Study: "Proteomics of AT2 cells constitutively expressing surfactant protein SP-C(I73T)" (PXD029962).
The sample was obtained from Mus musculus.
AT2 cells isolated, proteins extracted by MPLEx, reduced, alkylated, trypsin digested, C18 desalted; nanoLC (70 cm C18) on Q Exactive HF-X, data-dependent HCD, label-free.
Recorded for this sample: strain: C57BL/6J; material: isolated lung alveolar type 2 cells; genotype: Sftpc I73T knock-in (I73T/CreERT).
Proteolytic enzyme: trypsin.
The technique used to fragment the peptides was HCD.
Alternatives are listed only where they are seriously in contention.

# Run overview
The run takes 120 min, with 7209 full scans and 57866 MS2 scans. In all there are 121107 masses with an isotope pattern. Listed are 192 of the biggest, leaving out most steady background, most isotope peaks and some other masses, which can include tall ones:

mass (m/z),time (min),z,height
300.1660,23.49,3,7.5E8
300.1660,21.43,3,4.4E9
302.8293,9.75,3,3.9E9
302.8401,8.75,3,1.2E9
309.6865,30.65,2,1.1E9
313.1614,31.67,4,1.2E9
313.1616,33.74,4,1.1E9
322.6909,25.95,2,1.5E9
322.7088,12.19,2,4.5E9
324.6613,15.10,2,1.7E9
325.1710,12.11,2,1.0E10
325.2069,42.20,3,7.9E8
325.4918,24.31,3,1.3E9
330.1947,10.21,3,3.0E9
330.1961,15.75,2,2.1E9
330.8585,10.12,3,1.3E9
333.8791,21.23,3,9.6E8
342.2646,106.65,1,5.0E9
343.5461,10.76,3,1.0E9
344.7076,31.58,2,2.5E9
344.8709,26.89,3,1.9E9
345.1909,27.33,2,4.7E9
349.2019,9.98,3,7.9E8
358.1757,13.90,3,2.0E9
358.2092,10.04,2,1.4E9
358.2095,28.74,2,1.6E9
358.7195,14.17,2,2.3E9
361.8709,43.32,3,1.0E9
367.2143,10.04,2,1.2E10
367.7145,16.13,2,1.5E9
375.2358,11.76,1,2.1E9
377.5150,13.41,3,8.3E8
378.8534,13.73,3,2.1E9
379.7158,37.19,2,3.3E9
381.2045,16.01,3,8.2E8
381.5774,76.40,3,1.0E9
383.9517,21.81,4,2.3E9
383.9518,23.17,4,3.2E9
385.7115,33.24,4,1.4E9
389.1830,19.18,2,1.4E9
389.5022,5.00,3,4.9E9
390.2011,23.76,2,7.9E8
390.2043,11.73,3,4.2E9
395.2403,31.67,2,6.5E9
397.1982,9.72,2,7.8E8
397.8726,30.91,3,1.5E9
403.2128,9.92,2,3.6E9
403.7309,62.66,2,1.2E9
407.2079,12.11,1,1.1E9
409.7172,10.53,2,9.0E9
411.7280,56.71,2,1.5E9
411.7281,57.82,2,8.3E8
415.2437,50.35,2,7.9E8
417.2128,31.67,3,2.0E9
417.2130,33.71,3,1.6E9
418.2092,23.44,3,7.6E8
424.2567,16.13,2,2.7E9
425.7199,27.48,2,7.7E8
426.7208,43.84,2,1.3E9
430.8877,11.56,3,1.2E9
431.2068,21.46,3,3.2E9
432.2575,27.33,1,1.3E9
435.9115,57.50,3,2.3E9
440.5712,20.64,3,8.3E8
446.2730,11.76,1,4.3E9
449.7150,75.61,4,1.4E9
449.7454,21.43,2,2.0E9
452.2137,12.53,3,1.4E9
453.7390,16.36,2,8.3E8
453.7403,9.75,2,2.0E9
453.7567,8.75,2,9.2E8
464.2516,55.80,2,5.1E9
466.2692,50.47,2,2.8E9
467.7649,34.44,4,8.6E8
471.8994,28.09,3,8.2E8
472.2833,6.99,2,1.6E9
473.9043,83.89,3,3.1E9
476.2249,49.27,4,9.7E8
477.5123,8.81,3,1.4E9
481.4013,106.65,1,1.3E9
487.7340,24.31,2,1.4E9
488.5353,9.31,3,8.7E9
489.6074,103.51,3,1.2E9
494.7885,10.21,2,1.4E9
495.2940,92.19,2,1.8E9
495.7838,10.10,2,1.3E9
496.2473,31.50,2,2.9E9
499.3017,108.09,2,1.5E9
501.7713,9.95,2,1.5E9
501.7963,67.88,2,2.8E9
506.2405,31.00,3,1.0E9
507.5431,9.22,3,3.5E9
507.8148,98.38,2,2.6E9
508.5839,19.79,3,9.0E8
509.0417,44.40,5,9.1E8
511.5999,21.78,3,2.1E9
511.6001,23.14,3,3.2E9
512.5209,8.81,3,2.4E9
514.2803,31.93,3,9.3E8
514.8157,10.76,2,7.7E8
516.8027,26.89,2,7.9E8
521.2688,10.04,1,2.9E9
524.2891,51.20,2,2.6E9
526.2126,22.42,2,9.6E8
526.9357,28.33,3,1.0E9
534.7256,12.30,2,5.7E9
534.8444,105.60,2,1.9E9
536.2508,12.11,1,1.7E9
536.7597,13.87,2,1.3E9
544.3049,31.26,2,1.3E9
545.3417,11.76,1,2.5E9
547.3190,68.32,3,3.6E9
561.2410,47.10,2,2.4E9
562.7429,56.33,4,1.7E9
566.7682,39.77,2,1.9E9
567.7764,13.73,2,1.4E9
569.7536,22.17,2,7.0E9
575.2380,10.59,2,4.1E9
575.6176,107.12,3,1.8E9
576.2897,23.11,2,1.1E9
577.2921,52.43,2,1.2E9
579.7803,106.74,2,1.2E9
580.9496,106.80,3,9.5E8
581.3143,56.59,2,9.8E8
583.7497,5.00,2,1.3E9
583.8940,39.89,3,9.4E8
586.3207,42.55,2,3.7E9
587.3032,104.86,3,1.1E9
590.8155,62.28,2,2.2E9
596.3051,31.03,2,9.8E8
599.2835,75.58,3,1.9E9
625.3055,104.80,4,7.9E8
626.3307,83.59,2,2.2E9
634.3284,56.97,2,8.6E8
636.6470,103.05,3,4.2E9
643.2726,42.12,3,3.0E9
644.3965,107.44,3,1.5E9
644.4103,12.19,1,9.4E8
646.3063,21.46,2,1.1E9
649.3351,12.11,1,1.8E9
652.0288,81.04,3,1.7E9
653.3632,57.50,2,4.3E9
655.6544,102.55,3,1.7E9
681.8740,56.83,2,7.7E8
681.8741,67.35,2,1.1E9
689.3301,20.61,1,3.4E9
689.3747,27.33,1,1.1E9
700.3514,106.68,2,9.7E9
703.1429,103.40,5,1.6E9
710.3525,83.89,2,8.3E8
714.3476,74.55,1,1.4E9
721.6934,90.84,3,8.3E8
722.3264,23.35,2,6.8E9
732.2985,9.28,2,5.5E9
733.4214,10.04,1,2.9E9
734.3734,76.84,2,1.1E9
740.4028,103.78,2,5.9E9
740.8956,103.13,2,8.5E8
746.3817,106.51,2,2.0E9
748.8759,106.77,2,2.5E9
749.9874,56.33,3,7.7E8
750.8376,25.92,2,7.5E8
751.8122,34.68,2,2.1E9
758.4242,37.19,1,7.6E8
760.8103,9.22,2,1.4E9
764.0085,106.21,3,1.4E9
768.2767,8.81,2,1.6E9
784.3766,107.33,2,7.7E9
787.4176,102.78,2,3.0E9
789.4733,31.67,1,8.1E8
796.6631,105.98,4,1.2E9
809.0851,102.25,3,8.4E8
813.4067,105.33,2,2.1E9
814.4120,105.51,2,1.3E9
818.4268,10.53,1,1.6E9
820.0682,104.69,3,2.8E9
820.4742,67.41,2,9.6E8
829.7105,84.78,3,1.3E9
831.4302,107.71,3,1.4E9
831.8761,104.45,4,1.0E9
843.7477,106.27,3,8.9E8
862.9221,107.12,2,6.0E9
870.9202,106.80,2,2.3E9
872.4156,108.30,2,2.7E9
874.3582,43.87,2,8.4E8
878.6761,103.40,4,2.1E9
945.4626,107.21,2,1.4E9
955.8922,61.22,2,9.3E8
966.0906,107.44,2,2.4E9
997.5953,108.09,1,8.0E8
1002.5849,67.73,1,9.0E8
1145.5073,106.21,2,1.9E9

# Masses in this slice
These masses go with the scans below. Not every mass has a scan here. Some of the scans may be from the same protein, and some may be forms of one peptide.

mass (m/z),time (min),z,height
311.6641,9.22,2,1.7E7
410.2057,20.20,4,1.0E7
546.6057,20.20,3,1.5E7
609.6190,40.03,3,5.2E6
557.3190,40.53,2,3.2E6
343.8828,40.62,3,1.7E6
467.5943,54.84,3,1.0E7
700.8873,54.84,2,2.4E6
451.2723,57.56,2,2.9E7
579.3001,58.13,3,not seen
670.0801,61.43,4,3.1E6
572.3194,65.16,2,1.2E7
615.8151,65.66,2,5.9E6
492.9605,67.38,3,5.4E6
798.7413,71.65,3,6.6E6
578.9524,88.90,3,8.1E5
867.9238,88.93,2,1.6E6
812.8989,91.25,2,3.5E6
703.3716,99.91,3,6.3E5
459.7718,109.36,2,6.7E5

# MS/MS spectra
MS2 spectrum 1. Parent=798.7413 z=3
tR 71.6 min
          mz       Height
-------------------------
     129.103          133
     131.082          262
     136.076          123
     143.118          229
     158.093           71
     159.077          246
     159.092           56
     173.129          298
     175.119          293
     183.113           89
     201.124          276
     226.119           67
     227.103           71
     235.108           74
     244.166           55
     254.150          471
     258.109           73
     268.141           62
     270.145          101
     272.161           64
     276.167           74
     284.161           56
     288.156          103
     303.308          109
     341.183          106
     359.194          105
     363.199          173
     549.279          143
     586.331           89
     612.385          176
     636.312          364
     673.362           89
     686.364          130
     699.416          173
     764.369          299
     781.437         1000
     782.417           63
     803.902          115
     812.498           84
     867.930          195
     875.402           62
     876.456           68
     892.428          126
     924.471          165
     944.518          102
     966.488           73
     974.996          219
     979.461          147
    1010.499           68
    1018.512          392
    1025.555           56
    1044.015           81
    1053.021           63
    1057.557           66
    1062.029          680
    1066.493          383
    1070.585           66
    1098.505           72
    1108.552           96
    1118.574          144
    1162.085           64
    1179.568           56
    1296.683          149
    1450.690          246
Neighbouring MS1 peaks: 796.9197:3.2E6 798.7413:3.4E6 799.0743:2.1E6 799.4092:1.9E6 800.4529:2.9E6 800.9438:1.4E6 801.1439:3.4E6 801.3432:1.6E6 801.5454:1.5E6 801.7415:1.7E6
Best candidate: ASLSSTLQRPSSLSSQQSWSTR
Estimated confidence: high
Annotated peaks: y19++ = 1062.029 | b3-H2O+ = 254.150 | y18++ = 1018.512 | y9+ = 1066.493 | y5+ = 636.312 | y6+ = 764.369 | internal SL-CO = 173.129 | y1+ = 175.119 | internal SL = 201.124 | a2+ = 131.082 | y13+ = 1450.690 | b2+ = 159.077 | y17++ = 974.996 | y15++ = 867.930 | y3+ = 363.199 | y16++ = 924.471 | y8+ = 979.461 | y20++ = 1118.574 | y4+ = 549.279 | y7+ = 892.428 | y14++ = 803.902 | b4-H2O+ = 341.183 | b4+ = 359.194 | internal SLS = 288.156 | b9+ = 944.518 | internal SLS-H2O = 270.145 | internal SL-H2O = 183.113 | y2+ = 276.167 | y17-NH3++ = 966.488 | y1-NH3+ = 158.093 | b3+ = 272.161 | y21++ = 1162.085 | y19-H2O++ = 1053.021 | y7-NH3+ = 875.402 | y10+ = 1179.568 | W immonium = 159.092 | a3+ = 244.166

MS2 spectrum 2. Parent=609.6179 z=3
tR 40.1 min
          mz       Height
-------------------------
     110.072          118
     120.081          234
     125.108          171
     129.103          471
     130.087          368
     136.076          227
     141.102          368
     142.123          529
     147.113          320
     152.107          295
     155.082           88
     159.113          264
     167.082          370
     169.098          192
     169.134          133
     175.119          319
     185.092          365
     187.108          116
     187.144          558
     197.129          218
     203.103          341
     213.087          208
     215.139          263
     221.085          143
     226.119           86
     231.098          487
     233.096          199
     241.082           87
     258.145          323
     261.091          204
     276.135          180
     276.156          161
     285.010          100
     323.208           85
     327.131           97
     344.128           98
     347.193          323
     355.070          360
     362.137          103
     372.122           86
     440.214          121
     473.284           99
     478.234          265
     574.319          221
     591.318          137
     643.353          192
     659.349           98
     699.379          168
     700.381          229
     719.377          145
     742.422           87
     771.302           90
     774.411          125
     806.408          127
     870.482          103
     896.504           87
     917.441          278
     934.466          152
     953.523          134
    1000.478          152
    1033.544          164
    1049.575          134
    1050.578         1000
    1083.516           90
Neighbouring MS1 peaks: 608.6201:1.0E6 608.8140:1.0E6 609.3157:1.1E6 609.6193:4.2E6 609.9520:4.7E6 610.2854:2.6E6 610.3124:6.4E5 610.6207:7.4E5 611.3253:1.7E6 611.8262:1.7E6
Best candidate: no reliable match

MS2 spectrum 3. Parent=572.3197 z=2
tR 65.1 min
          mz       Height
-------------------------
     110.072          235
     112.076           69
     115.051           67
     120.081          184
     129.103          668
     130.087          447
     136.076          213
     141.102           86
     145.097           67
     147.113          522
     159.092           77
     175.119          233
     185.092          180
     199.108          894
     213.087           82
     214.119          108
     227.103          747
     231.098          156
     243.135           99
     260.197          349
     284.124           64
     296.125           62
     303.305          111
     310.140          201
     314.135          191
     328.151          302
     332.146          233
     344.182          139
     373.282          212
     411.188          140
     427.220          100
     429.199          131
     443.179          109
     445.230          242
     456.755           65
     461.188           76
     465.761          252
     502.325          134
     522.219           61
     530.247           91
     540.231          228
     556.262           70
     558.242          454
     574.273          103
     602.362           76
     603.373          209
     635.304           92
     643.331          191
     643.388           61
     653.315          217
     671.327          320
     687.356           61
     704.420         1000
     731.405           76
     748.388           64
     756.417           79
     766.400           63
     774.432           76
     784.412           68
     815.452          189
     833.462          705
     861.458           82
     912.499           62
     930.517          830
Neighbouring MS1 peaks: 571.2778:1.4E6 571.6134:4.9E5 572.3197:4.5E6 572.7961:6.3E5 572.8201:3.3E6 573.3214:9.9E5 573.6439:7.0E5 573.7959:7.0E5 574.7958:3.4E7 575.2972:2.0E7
Best candidate: GGVPETTELLK
Estimated confidence: high
Annotated peaks: y6+ = 704.420 | y8+ = 930.517 | y7+ = 833.462 | y1-H2O+ = 129.103 | y1+ = 147.113 | internal PETTE = 558.242 | y1-NH3+ = 130.087 | y2+ = 260.197 | internal PETTEL = 671.327 | internal PET = 328.151 | y8++ = 465.761 | internal TTEL = 445.230 | internal ETT = 332.146 | y3+ = 373.282 | y5+ = 603.373 | internal PET-H2O = 310.140 | internal ETT-H2O = 314.135 | y7-H2O+ = 815.452 | internal TEL = 344.182 | y4+ = 502.325 | internal PETT = 429.199 | b3+ = 214.119 | internal VPET = 427.220 | internal ETTE = 461.188 | b2+ = 115.051 | y8-H2O++ = 456.755 | y8-H2O+ = 912.499
Likely also present: ADPSMLQNLR [z=2] - y1+ = 175.119 | b3+ = 284.124 | y5+ = 643.388 | y6+ = 774.432 | y7+ = 861.458

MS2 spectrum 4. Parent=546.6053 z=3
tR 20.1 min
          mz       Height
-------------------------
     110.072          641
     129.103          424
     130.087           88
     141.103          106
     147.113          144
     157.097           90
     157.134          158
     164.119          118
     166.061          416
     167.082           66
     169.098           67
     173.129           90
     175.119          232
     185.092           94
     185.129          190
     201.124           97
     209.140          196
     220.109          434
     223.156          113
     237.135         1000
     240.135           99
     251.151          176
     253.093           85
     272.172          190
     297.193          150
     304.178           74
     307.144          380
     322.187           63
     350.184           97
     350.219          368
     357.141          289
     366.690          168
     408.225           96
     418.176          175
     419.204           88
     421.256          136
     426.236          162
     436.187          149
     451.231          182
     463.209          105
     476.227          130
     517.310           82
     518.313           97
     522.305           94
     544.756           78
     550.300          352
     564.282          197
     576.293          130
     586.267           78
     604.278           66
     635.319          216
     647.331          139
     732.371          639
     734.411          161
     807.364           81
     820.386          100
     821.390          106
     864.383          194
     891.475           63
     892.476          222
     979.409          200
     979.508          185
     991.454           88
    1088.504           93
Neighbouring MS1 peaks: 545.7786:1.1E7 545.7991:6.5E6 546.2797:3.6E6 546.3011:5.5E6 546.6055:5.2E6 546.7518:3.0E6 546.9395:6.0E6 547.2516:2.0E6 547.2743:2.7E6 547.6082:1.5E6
Best candidate: VHLAEPSGDPAKEC(cam)K
Estimated confidence: high
Annotated peaks: b2+ = 237.135 | H immonium = 110.072 | y6+ = 732.371 | y1-H2O+ = 129.103 | y2+ = 307.144 | b3+ = 350.219 | b5+ = 550.300 | internal PSGD = 357.141 | y5+ = 635.319 | y4+ = 564.282 | a2+ = 209.140 | internal LA = 185.129 | internal HLAE = 451.231 | internal HL = 251.151 | y3-H2O+ = 418.176 | y6++ = 366.690 | internal PAKE = 426.236 | internal LA-CO = 157.134 | internal PAK = 297.193 | y3+ = 436.187 | y1+ = 147.113 | b4+ = 421.256 | internal HL-CO = 223.156 | internal PA-CO = 141.103 | a5+ = 522.305 | internal PS = 185.092 | y10+ = 1088.504 | internal PS-CO = 157.097 | y1-NH3+ = 130.087 | y9+ = 991.454 | y10++ = 544.756 | internal PAKEC(cam) = 586.267 | internal PA = 169.098 | internal PS-H2O = 167.082 | internal HLA = 322.187

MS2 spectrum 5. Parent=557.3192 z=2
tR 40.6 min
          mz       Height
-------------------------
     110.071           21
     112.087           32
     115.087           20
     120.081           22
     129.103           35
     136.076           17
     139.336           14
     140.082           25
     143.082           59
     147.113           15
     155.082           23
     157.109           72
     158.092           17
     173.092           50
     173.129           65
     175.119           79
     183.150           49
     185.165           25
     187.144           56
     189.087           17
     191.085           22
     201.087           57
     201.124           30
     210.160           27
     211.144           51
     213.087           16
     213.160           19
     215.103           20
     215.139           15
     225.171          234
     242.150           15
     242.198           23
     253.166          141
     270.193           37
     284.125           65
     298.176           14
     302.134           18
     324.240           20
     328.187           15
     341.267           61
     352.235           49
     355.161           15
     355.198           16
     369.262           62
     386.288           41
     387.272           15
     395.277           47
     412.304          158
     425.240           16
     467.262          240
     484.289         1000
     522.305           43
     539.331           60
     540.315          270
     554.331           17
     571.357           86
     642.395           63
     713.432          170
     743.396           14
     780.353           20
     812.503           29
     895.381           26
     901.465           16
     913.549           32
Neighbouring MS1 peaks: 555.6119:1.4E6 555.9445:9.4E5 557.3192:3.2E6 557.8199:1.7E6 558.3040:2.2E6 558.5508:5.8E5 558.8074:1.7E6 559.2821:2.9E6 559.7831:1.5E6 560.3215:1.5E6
Best candidate: AETVAAPVTVR
Estimated confidence: high
Annotated peaks: y7+ = 713.432 | y5+ = 571.357 | y1+ = 175.119 | y1-H2O+ = 157.109 | b3-H2O+ = 284.125 | y6+ = 642.395 | b2+ = 201.087 | a2+ = 173.092 | y9+ = 913.549 | R-NH3 immonium = 112.087 | y8+ = 812.503 | b3+ = 302.134 | y1-NH3+ = 158.092 | y5-NH3+ = 554.331

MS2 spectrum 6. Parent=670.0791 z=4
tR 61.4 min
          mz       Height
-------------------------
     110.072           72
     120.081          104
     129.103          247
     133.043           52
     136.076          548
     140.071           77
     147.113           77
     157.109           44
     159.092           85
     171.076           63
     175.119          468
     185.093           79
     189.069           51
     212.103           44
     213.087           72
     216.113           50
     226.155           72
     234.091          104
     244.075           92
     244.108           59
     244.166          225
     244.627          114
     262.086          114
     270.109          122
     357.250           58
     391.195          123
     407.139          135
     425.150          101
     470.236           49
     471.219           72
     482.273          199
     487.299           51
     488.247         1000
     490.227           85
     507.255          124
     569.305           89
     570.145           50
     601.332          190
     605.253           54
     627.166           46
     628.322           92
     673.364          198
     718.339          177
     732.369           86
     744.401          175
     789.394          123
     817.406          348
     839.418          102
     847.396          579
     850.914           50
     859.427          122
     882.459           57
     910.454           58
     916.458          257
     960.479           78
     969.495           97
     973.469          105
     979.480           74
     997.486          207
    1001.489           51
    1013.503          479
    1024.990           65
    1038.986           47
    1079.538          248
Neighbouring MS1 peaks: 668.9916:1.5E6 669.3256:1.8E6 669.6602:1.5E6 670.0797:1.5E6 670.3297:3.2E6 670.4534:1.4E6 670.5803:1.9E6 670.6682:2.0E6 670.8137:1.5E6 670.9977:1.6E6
Best candidate: RPIDSYDLPKREDDTSGMLPTDR
Estimated confidence: high
Annotated peaks: y4+ = 488.247 | b7+ = 847.396 | Y immonium = 136.076 | y1+ = 175.119 | b4+ = 482.273 | y5+ = 601.332 | y7+ = 789.394 | y3+ = 391.195 | y4++ = 244.627 | b17++ = 973.469 | b5+ = 569.305 | b6+ = 732.369 | b8+ = 960.479 | y4-NH3+ = 471.219 | internal PK = 226.155 | internal GM = 189.069 | b14++ = 850.914 | y4-H2O+ = 470.236 | b18++ = 1038.986 | y1-H2O+ = 157.109
Likely also present: GWLRDPNASPGDAGEQAIR [z=3] - b2+ = 244.108 | y4+ = 487.299 | b5+ = 628.322 | y6+ = 673.364 | y7+ = 744.401 | b7+ = 839.418 | y8+ = 859.427 | b8+ = 910.454 | b9+ = 997.486 | y10+ = 1013.503

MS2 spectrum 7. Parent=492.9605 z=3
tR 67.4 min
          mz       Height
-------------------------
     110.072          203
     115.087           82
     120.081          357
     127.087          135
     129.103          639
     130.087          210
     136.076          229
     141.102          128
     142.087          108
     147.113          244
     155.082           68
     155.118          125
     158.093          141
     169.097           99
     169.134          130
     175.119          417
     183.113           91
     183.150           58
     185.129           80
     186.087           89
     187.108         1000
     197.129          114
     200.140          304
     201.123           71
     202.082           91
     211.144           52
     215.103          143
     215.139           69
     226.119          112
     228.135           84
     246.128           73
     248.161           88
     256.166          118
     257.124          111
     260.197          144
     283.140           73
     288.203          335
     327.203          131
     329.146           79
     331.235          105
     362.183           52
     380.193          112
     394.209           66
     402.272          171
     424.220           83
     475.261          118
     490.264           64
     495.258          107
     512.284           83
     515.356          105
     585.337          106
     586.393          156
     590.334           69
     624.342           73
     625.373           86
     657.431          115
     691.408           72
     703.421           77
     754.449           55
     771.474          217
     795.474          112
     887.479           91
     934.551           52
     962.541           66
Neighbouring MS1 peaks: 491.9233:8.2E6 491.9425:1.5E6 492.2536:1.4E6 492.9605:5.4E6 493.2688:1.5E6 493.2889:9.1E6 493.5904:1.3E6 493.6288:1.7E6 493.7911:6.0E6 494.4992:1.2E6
Best candidate: NIIQGRPLPAELR
Estimated confidence: fairly high
Annotated peaks: y1+ = 175.119 | y2+ = 288.203 | a2+ = 200.140 | y1-NH3+ = 158.093 | y7+ = 795.474 | y5+ = 585.337 | y11++ = 625.373 | b2+ = 228.135 | y8-NH3+ = 934.551
Likely also present: DVNAAIAAIK [z=2] - y1+ = 147.113 | b2+ = 215.103 | y2+ = 260.197 | b3+ = 329.146 | y3+ = 331.235 | y4+ = 402.272 | y5+ = 515.356 | y6+ = 586.393 | y7+ = 657.431 | y8+ = 771.474

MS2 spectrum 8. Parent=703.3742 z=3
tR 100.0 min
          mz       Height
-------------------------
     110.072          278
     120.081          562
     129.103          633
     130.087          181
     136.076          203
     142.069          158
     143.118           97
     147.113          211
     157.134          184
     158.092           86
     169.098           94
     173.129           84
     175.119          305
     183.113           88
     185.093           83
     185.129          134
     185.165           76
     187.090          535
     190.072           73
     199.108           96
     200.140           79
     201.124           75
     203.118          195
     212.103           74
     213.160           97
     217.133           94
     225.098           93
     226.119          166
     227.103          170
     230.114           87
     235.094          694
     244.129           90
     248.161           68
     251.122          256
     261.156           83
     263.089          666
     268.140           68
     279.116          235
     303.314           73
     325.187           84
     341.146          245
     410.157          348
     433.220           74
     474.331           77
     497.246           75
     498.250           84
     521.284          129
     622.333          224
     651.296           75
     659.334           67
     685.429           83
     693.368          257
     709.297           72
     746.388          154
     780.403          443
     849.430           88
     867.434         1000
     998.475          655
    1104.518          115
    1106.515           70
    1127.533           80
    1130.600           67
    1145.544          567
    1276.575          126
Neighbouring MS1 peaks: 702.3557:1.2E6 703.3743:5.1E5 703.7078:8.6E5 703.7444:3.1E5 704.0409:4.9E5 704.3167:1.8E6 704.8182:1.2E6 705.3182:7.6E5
Best candidate: no reliable match
A peptide near this m/z would explain some peaks: MMFMSSATAFQR [z=2] - y1+ = 175.119 | b2+ = 263.089 | b3+ = 410.157 | y4+ = 521.284 | y5+ = 622.333 | y6+ = 693.368 | y7+ = 780.403 | y8+ = 867.434 | y9+ = 998.475 | y10+ = 1145.544 | y11+ = 1276.575

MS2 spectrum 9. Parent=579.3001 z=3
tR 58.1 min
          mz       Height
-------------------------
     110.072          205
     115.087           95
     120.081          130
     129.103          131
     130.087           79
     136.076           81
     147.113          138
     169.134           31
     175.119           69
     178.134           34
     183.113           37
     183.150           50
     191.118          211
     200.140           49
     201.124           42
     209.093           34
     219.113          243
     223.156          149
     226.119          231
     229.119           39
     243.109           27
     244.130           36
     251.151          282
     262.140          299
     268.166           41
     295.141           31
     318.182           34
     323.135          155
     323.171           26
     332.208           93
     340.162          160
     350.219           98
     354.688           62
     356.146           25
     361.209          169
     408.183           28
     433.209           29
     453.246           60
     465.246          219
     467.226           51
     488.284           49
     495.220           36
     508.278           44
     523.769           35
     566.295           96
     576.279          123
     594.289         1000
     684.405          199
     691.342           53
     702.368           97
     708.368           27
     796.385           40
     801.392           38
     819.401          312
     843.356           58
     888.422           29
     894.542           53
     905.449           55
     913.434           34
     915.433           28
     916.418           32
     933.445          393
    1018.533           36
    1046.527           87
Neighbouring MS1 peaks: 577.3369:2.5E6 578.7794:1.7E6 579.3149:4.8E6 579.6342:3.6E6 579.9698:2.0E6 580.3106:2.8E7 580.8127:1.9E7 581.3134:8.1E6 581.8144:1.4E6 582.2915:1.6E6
Best candidate: KDAATYWPLNWRSK
Estimated confidence: medium
Annotated peaks: b8+ = 933.445 | b2-H2O+ = 226.119 | y1+ = 147.113 | y1-H2O+ = 129.103 | y11-H2O++ = 702.368 | b9+ = 1046.527 | Y immonium = 136.076 | y1-NH3+ = 130.087 | a8+ = 905.449 | b8++ = 467.226 | a9+ = 1018.533 | b2+ = 244.130 | b9++ = 523.769 | b8-NH3+ = 916.418 | b8-H2O+ = 915.433

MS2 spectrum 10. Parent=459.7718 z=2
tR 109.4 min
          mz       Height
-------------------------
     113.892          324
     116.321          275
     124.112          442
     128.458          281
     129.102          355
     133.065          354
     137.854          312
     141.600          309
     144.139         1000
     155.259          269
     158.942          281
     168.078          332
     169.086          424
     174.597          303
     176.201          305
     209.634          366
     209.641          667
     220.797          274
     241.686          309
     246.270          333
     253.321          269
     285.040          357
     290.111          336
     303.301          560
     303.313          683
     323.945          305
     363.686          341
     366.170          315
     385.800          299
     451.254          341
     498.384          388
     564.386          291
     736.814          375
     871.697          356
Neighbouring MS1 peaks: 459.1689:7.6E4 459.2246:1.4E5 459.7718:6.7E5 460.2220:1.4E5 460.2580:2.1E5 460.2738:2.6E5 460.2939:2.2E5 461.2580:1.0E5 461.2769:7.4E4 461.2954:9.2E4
Best candidate: unidentified

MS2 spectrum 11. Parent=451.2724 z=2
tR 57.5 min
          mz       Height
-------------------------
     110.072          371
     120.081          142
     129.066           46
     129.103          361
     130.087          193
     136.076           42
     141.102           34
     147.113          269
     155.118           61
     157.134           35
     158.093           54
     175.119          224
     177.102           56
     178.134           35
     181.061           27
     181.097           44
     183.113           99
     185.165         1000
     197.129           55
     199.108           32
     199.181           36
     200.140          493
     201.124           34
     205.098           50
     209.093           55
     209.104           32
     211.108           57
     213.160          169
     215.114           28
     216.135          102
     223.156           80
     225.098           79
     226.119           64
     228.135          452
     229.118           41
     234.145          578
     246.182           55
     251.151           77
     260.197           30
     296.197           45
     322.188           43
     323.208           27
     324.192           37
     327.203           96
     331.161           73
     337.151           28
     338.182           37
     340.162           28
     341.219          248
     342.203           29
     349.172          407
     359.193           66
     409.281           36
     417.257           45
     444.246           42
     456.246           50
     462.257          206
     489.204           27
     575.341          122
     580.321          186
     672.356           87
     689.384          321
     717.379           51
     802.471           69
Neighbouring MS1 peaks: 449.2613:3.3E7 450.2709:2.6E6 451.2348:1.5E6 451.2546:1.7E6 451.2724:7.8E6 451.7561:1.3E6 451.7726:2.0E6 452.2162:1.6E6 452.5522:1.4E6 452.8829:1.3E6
Best candidate: VINLIDSK
Estimated confidence: high
Annotated peaks: a2+ = 185.165 | y2+ = 234.145 | internal IN-CO = 200.140 | internal IN = 228.135 | y3+ = 349.172 | y1-H2O+ = 129.103 | y6+ = 689.384 | y1+ = 147.113 | internal INL = 341.219 | y4+ = 462.257 | y1-NH3+ = 130.087 | b2+ = 213.160 | y5+ = 575.341 | y2-H2O+ = 216.135 | b3+ = 327.203 | y6-NH3+ = 672.356 | y3-H2O+ = 331.161 | y7+ = 802.471 | internal NLID = 456.246 | y4-H2O+ = 444.246 | internal ID = 229.118 | internal ID-CO = 201.124 | internal LID = 342.203

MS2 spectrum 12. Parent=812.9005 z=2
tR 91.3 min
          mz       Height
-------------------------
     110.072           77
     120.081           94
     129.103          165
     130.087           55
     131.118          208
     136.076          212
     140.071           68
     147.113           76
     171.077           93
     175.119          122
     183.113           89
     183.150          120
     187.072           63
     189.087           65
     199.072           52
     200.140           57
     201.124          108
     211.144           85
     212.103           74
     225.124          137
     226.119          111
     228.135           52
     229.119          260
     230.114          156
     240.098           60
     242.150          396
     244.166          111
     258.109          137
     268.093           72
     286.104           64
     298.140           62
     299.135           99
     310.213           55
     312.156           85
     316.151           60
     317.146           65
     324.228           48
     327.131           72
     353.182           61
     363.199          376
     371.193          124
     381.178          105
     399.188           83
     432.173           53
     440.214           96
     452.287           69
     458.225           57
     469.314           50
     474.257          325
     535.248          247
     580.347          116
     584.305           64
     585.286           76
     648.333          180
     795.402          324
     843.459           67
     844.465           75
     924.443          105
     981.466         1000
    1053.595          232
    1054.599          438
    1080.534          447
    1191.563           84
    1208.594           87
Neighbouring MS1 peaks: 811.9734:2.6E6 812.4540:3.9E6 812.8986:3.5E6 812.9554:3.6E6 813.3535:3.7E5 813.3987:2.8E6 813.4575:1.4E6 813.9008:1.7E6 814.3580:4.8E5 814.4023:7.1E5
Best candidate: LDSTQVGEFLGDSTR
Estimated confidence: high
Annotated peaks: y9+ = 981.466 | y10+ = 1080.534 | y3+ = 363.199 | y7+ = 795.402 | b2+ = 229.119 | y5+ = 535.248 | y6+ = 648.333 | internal TQ = 230.114 | y1+ = 175.119 | a2+ = 201.124 | y8+ = 924.443 | internal STQ-H2O = 299.135 | F immonium = 120.081 | internal ST-H2O = 171.077 | y11+ = 1208.594 | y11-NH3+ = 1191.563 | b4-H2O+ = 399.188 | internal TQ-H2O = 212.103 | internal ST = 189.087 | internal STQ = 317.146 | internal GE = 187.072 | b3-H2O+ = 298.140 | b3+ = 316.151 | internal QV-CO = 200.140 | internal DSTQ = 432.173 | internal QV = 228.135

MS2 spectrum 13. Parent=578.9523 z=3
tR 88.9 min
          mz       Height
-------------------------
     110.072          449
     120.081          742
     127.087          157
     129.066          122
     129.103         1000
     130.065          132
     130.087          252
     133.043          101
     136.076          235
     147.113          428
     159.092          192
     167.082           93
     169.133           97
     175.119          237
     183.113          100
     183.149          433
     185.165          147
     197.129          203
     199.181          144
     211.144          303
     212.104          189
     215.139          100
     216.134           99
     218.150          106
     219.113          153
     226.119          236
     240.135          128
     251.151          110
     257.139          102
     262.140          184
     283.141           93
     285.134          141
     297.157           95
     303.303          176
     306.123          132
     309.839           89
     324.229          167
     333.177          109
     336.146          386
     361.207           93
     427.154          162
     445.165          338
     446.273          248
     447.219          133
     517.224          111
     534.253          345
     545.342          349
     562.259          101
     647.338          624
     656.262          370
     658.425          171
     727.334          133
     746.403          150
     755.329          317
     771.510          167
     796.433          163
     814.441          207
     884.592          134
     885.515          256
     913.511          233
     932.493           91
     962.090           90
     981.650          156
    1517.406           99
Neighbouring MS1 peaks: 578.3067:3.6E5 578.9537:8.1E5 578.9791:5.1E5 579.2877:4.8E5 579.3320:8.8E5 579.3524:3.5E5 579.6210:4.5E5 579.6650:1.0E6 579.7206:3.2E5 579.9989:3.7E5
Best candidate: SGTNC(cam)LENLVISNGEK
Estimated confidence: fairly high
Annotated peaks: y1-H2O+ = 129.103 | y6+ = 647.338 | y1+ = 147.113 | y5+ = 534.253 | y1-NH3+ = 130.087 | y7+ = 746.403 | y4+ = 447.219 | y5-NH3+ = 517.224 | y3+ = 333.177 | C(cam) immonium = 133.043

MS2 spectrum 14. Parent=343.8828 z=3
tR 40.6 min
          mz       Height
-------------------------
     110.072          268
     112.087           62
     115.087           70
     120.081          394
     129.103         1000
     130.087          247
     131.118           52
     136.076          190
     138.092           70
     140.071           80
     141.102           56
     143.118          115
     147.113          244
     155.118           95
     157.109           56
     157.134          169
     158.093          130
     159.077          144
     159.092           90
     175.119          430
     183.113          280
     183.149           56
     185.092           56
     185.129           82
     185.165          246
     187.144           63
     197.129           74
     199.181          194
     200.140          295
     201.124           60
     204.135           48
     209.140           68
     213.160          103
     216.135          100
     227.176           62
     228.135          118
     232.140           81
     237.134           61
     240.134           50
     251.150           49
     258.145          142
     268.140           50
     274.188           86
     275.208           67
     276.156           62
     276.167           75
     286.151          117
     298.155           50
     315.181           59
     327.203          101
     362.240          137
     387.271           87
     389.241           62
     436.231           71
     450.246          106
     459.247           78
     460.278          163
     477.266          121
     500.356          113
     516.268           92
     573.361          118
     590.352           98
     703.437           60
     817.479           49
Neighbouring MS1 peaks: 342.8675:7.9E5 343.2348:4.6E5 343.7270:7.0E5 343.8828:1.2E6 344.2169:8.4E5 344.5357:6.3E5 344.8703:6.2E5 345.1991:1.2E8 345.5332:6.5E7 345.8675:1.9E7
Relative to scan 11, this peptide measures about 128.10 Da heavier. Shared peaks include scan 11's b2+, b3+ and y1+. Shifted by that mass: scan 11's y2+ to 362.240 (y3+ here), y3+ to 477.266 (y4+ here), y4+ to 590.352 (y5+ here), y5+ to 703.437 (y6+ here), y6+ to 817.479 (y7+ here).
Best candidate: VINLIDSKK
Estimated confidence: high
Annotated peaks: y1-H2O+ = 129.103 | y1-NH3+ = 130.087 | a2+ = 185.165 | y1+ = 147.113 | y3+ = 362.240 | y4+ = 477.266 | b2+ = 213.160 | b3+ = 327.203 | y5+ = 590.352 | y2+ = 275.208 | y6+ = 703.437 | y7+ = 817.479

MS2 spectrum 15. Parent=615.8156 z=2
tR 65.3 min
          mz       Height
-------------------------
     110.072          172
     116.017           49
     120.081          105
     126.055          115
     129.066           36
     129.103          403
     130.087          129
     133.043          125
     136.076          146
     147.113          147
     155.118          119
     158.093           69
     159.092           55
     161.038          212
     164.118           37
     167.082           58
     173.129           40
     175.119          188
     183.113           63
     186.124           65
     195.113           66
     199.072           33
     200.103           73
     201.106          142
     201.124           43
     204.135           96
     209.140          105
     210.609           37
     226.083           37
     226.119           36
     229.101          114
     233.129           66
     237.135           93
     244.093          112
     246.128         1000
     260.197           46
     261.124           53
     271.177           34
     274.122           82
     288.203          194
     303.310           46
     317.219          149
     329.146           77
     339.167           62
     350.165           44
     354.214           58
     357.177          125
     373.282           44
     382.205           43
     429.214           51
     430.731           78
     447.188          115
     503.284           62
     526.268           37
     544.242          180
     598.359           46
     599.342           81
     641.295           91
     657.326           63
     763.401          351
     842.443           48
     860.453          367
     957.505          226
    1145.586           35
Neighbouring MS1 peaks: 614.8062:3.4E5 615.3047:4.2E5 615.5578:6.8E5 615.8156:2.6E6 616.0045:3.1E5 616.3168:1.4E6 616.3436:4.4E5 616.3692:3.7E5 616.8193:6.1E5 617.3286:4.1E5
Best candidate: C(cam)IPPPYADLGK
Estimated confidence: high
Annotated peaks: a2+ = 246.128 | y1-H2O+ = 129.103 | y8+ = 860.453 | y7+ = 763.401 | y9+ = 957.505 | internal PPYAD = 544.242 | y3+ = 317.219 | y1+ = 147.113 | Y immonium = 136.076 | y1-NH3+ = 130.087 | internal ADLG = 357.177 | a1+ = 133.043 | internal PYAD = 447.188 | y2+ = 204.135 | internal PPPYAD = 641.295 | b2+ = 274.122 | y8++ = 430.731 | internal PP = 195.113 | internal PY-CO = 233.129 | y2-H2O+ = 186.124 | internal PPYADL = 657.326 | y5+ = 503.284 | internal PY = 261.124 | internal PPYA = 429.214 | y8-H2O+ = 842.443 | y7++ = 382.205 | internal PPPYA = 526.268

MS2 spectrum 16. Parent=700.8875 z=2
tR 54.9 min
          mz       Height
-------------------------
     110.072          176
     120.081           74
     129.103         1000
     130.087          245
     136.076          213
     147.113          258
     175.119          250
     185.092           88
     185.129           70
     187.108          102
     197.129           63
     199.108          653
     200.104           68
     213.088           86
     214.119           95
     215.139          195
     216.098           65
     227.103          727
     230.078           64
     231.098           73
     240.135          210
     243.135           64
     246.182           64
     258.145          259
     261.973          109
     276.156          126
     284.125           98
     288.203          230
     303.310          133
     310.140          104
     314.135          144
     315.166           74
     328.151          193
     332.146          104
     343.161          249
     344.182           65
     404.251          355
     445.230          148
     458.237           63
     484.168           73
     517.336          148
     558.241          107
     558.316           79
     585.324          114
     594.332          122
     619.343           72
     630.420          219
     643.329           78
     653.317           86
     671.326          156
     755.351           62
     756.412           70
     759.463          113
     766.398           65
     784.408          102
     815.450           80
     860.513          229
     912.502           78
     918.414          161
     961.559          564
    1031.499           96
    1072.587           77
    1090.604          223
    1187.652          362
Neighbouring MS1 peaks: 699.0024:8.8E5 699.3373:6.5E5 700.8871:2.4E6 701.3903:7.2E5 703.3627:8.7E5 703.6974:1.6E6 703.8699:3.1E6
Compared with scan 3, this peptide measures about 257.14 Da heavier. Shared peaks include scan 3's b3+ and y1+. Shifted by that mass: scan 3's y2+ to 517.336 (y4+ here), y3+ to 630.420 (y5+ here), y4+ to 759.463 (y6+ here), y5+ to 860.513 (y7+ here), y6+ to 961.559 (y8+ here).
Best candidate: GGVPETTELLKEK
Estimated confidence: high
Annotated peaks: y1-H2O+ = 129.103 | y8+ = 961.559 | y10+ = 1187.652 | y3+ = 404.251 | y2-H2O+ = 258.145 | y1+ = 147.113 | y1-NH3+ = 130.087 | y7+ = 860.513 | y9+ = 1090.604 | y5+ = 630.420 | internal PET = 328.151 | internal PETTEL = 671.326 | y4+ = 517.336 | internal TTEL = 445.230 | internal ETT-H2O = 314.135 | y2+ = 276.156 | y10++ = 594.332 | y10-H2O++ = 585.324 | y6+ = 759.463 | internal PETTE = 558.241 | internal ETT = 332.146 | internal PET-H2O = 310.140 | b3+ = 214.119 | y9-H2O+ = 1072.587 | internal TEL = 344.182

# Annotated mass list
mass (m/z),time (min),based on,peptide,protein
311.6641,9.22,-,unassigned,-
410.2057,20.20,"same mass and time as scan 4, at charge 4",VHLAEPSGDPAKEC(cam)K,Phpt1
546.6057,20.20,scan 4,VHLAEPSGDPAKEC(cam)K,Phpt1
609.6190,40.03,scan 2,unassigned,-
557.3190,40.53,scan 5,AETVAAPVTVR,Usp47
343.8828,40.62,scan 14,VINLIDSKK,Aldh3a1
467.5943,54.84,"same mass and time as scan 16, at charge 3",GGVPETTELLKEK,Aldh3a1
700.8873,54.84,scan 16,GGVPETTELLKEK,Aldh3a1
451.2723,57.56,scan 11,VINLIDSK,Aldh3a1
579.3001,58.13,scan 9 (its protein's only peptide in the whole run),KDAATYWPLNWRSK (uncertain),"Ubr7, if the peptide is right (rests on one peptide)"
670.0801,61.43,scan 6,RPIDSYDLPKREDDTSGMLPTDR,Lmo7
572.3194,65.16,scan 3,GGVPETTELLK,Aldh3a1
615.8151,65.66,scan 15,C(cam)IPPPYADLGK,Vdac2
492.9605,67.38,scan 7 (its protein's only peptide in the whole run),NIIQGRPLPAELR,Tbc1d23 (rests on one peptide)
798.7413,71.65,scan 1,ASLSSTLQRPSSLSSQQSWSTR,Lmo7
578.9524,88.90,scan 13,SGTNC(cam)LENLVISNGEK,Arfgef2
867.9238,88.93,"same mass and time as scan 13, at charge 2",SGTNC(cam)LENLVISNGEK,Arfgef2
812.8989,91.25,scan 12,LDSTQVGEFLGDSTR,Arfgef2
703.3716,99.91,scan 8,unassigned,-
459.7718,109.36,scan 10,unassigned,-

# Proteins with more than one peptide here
- Scans 1 and 6: 2 peptides of LIM domain only 7 (Lmo7, F6VG99). These scans cover residues 738-759 and 1324-1346 of its 1604 residues.
- Scans 3, 11, 14 and 16: 4 peptides of Aldehyde dehydrogenase, dimeric NADP-preferring (Aldh3a1, P47739). These scans cover residues 168-180 and 294-302 of its 453 residues.
- Scans 12 and 13: 2 peptides of Brefeldin A-inhibited guanine nucleotide-exchange protein 2 (Arfgef2, A2A5R2). These scans cover residues 695-709 and 1453-1468 of its 1792 residues.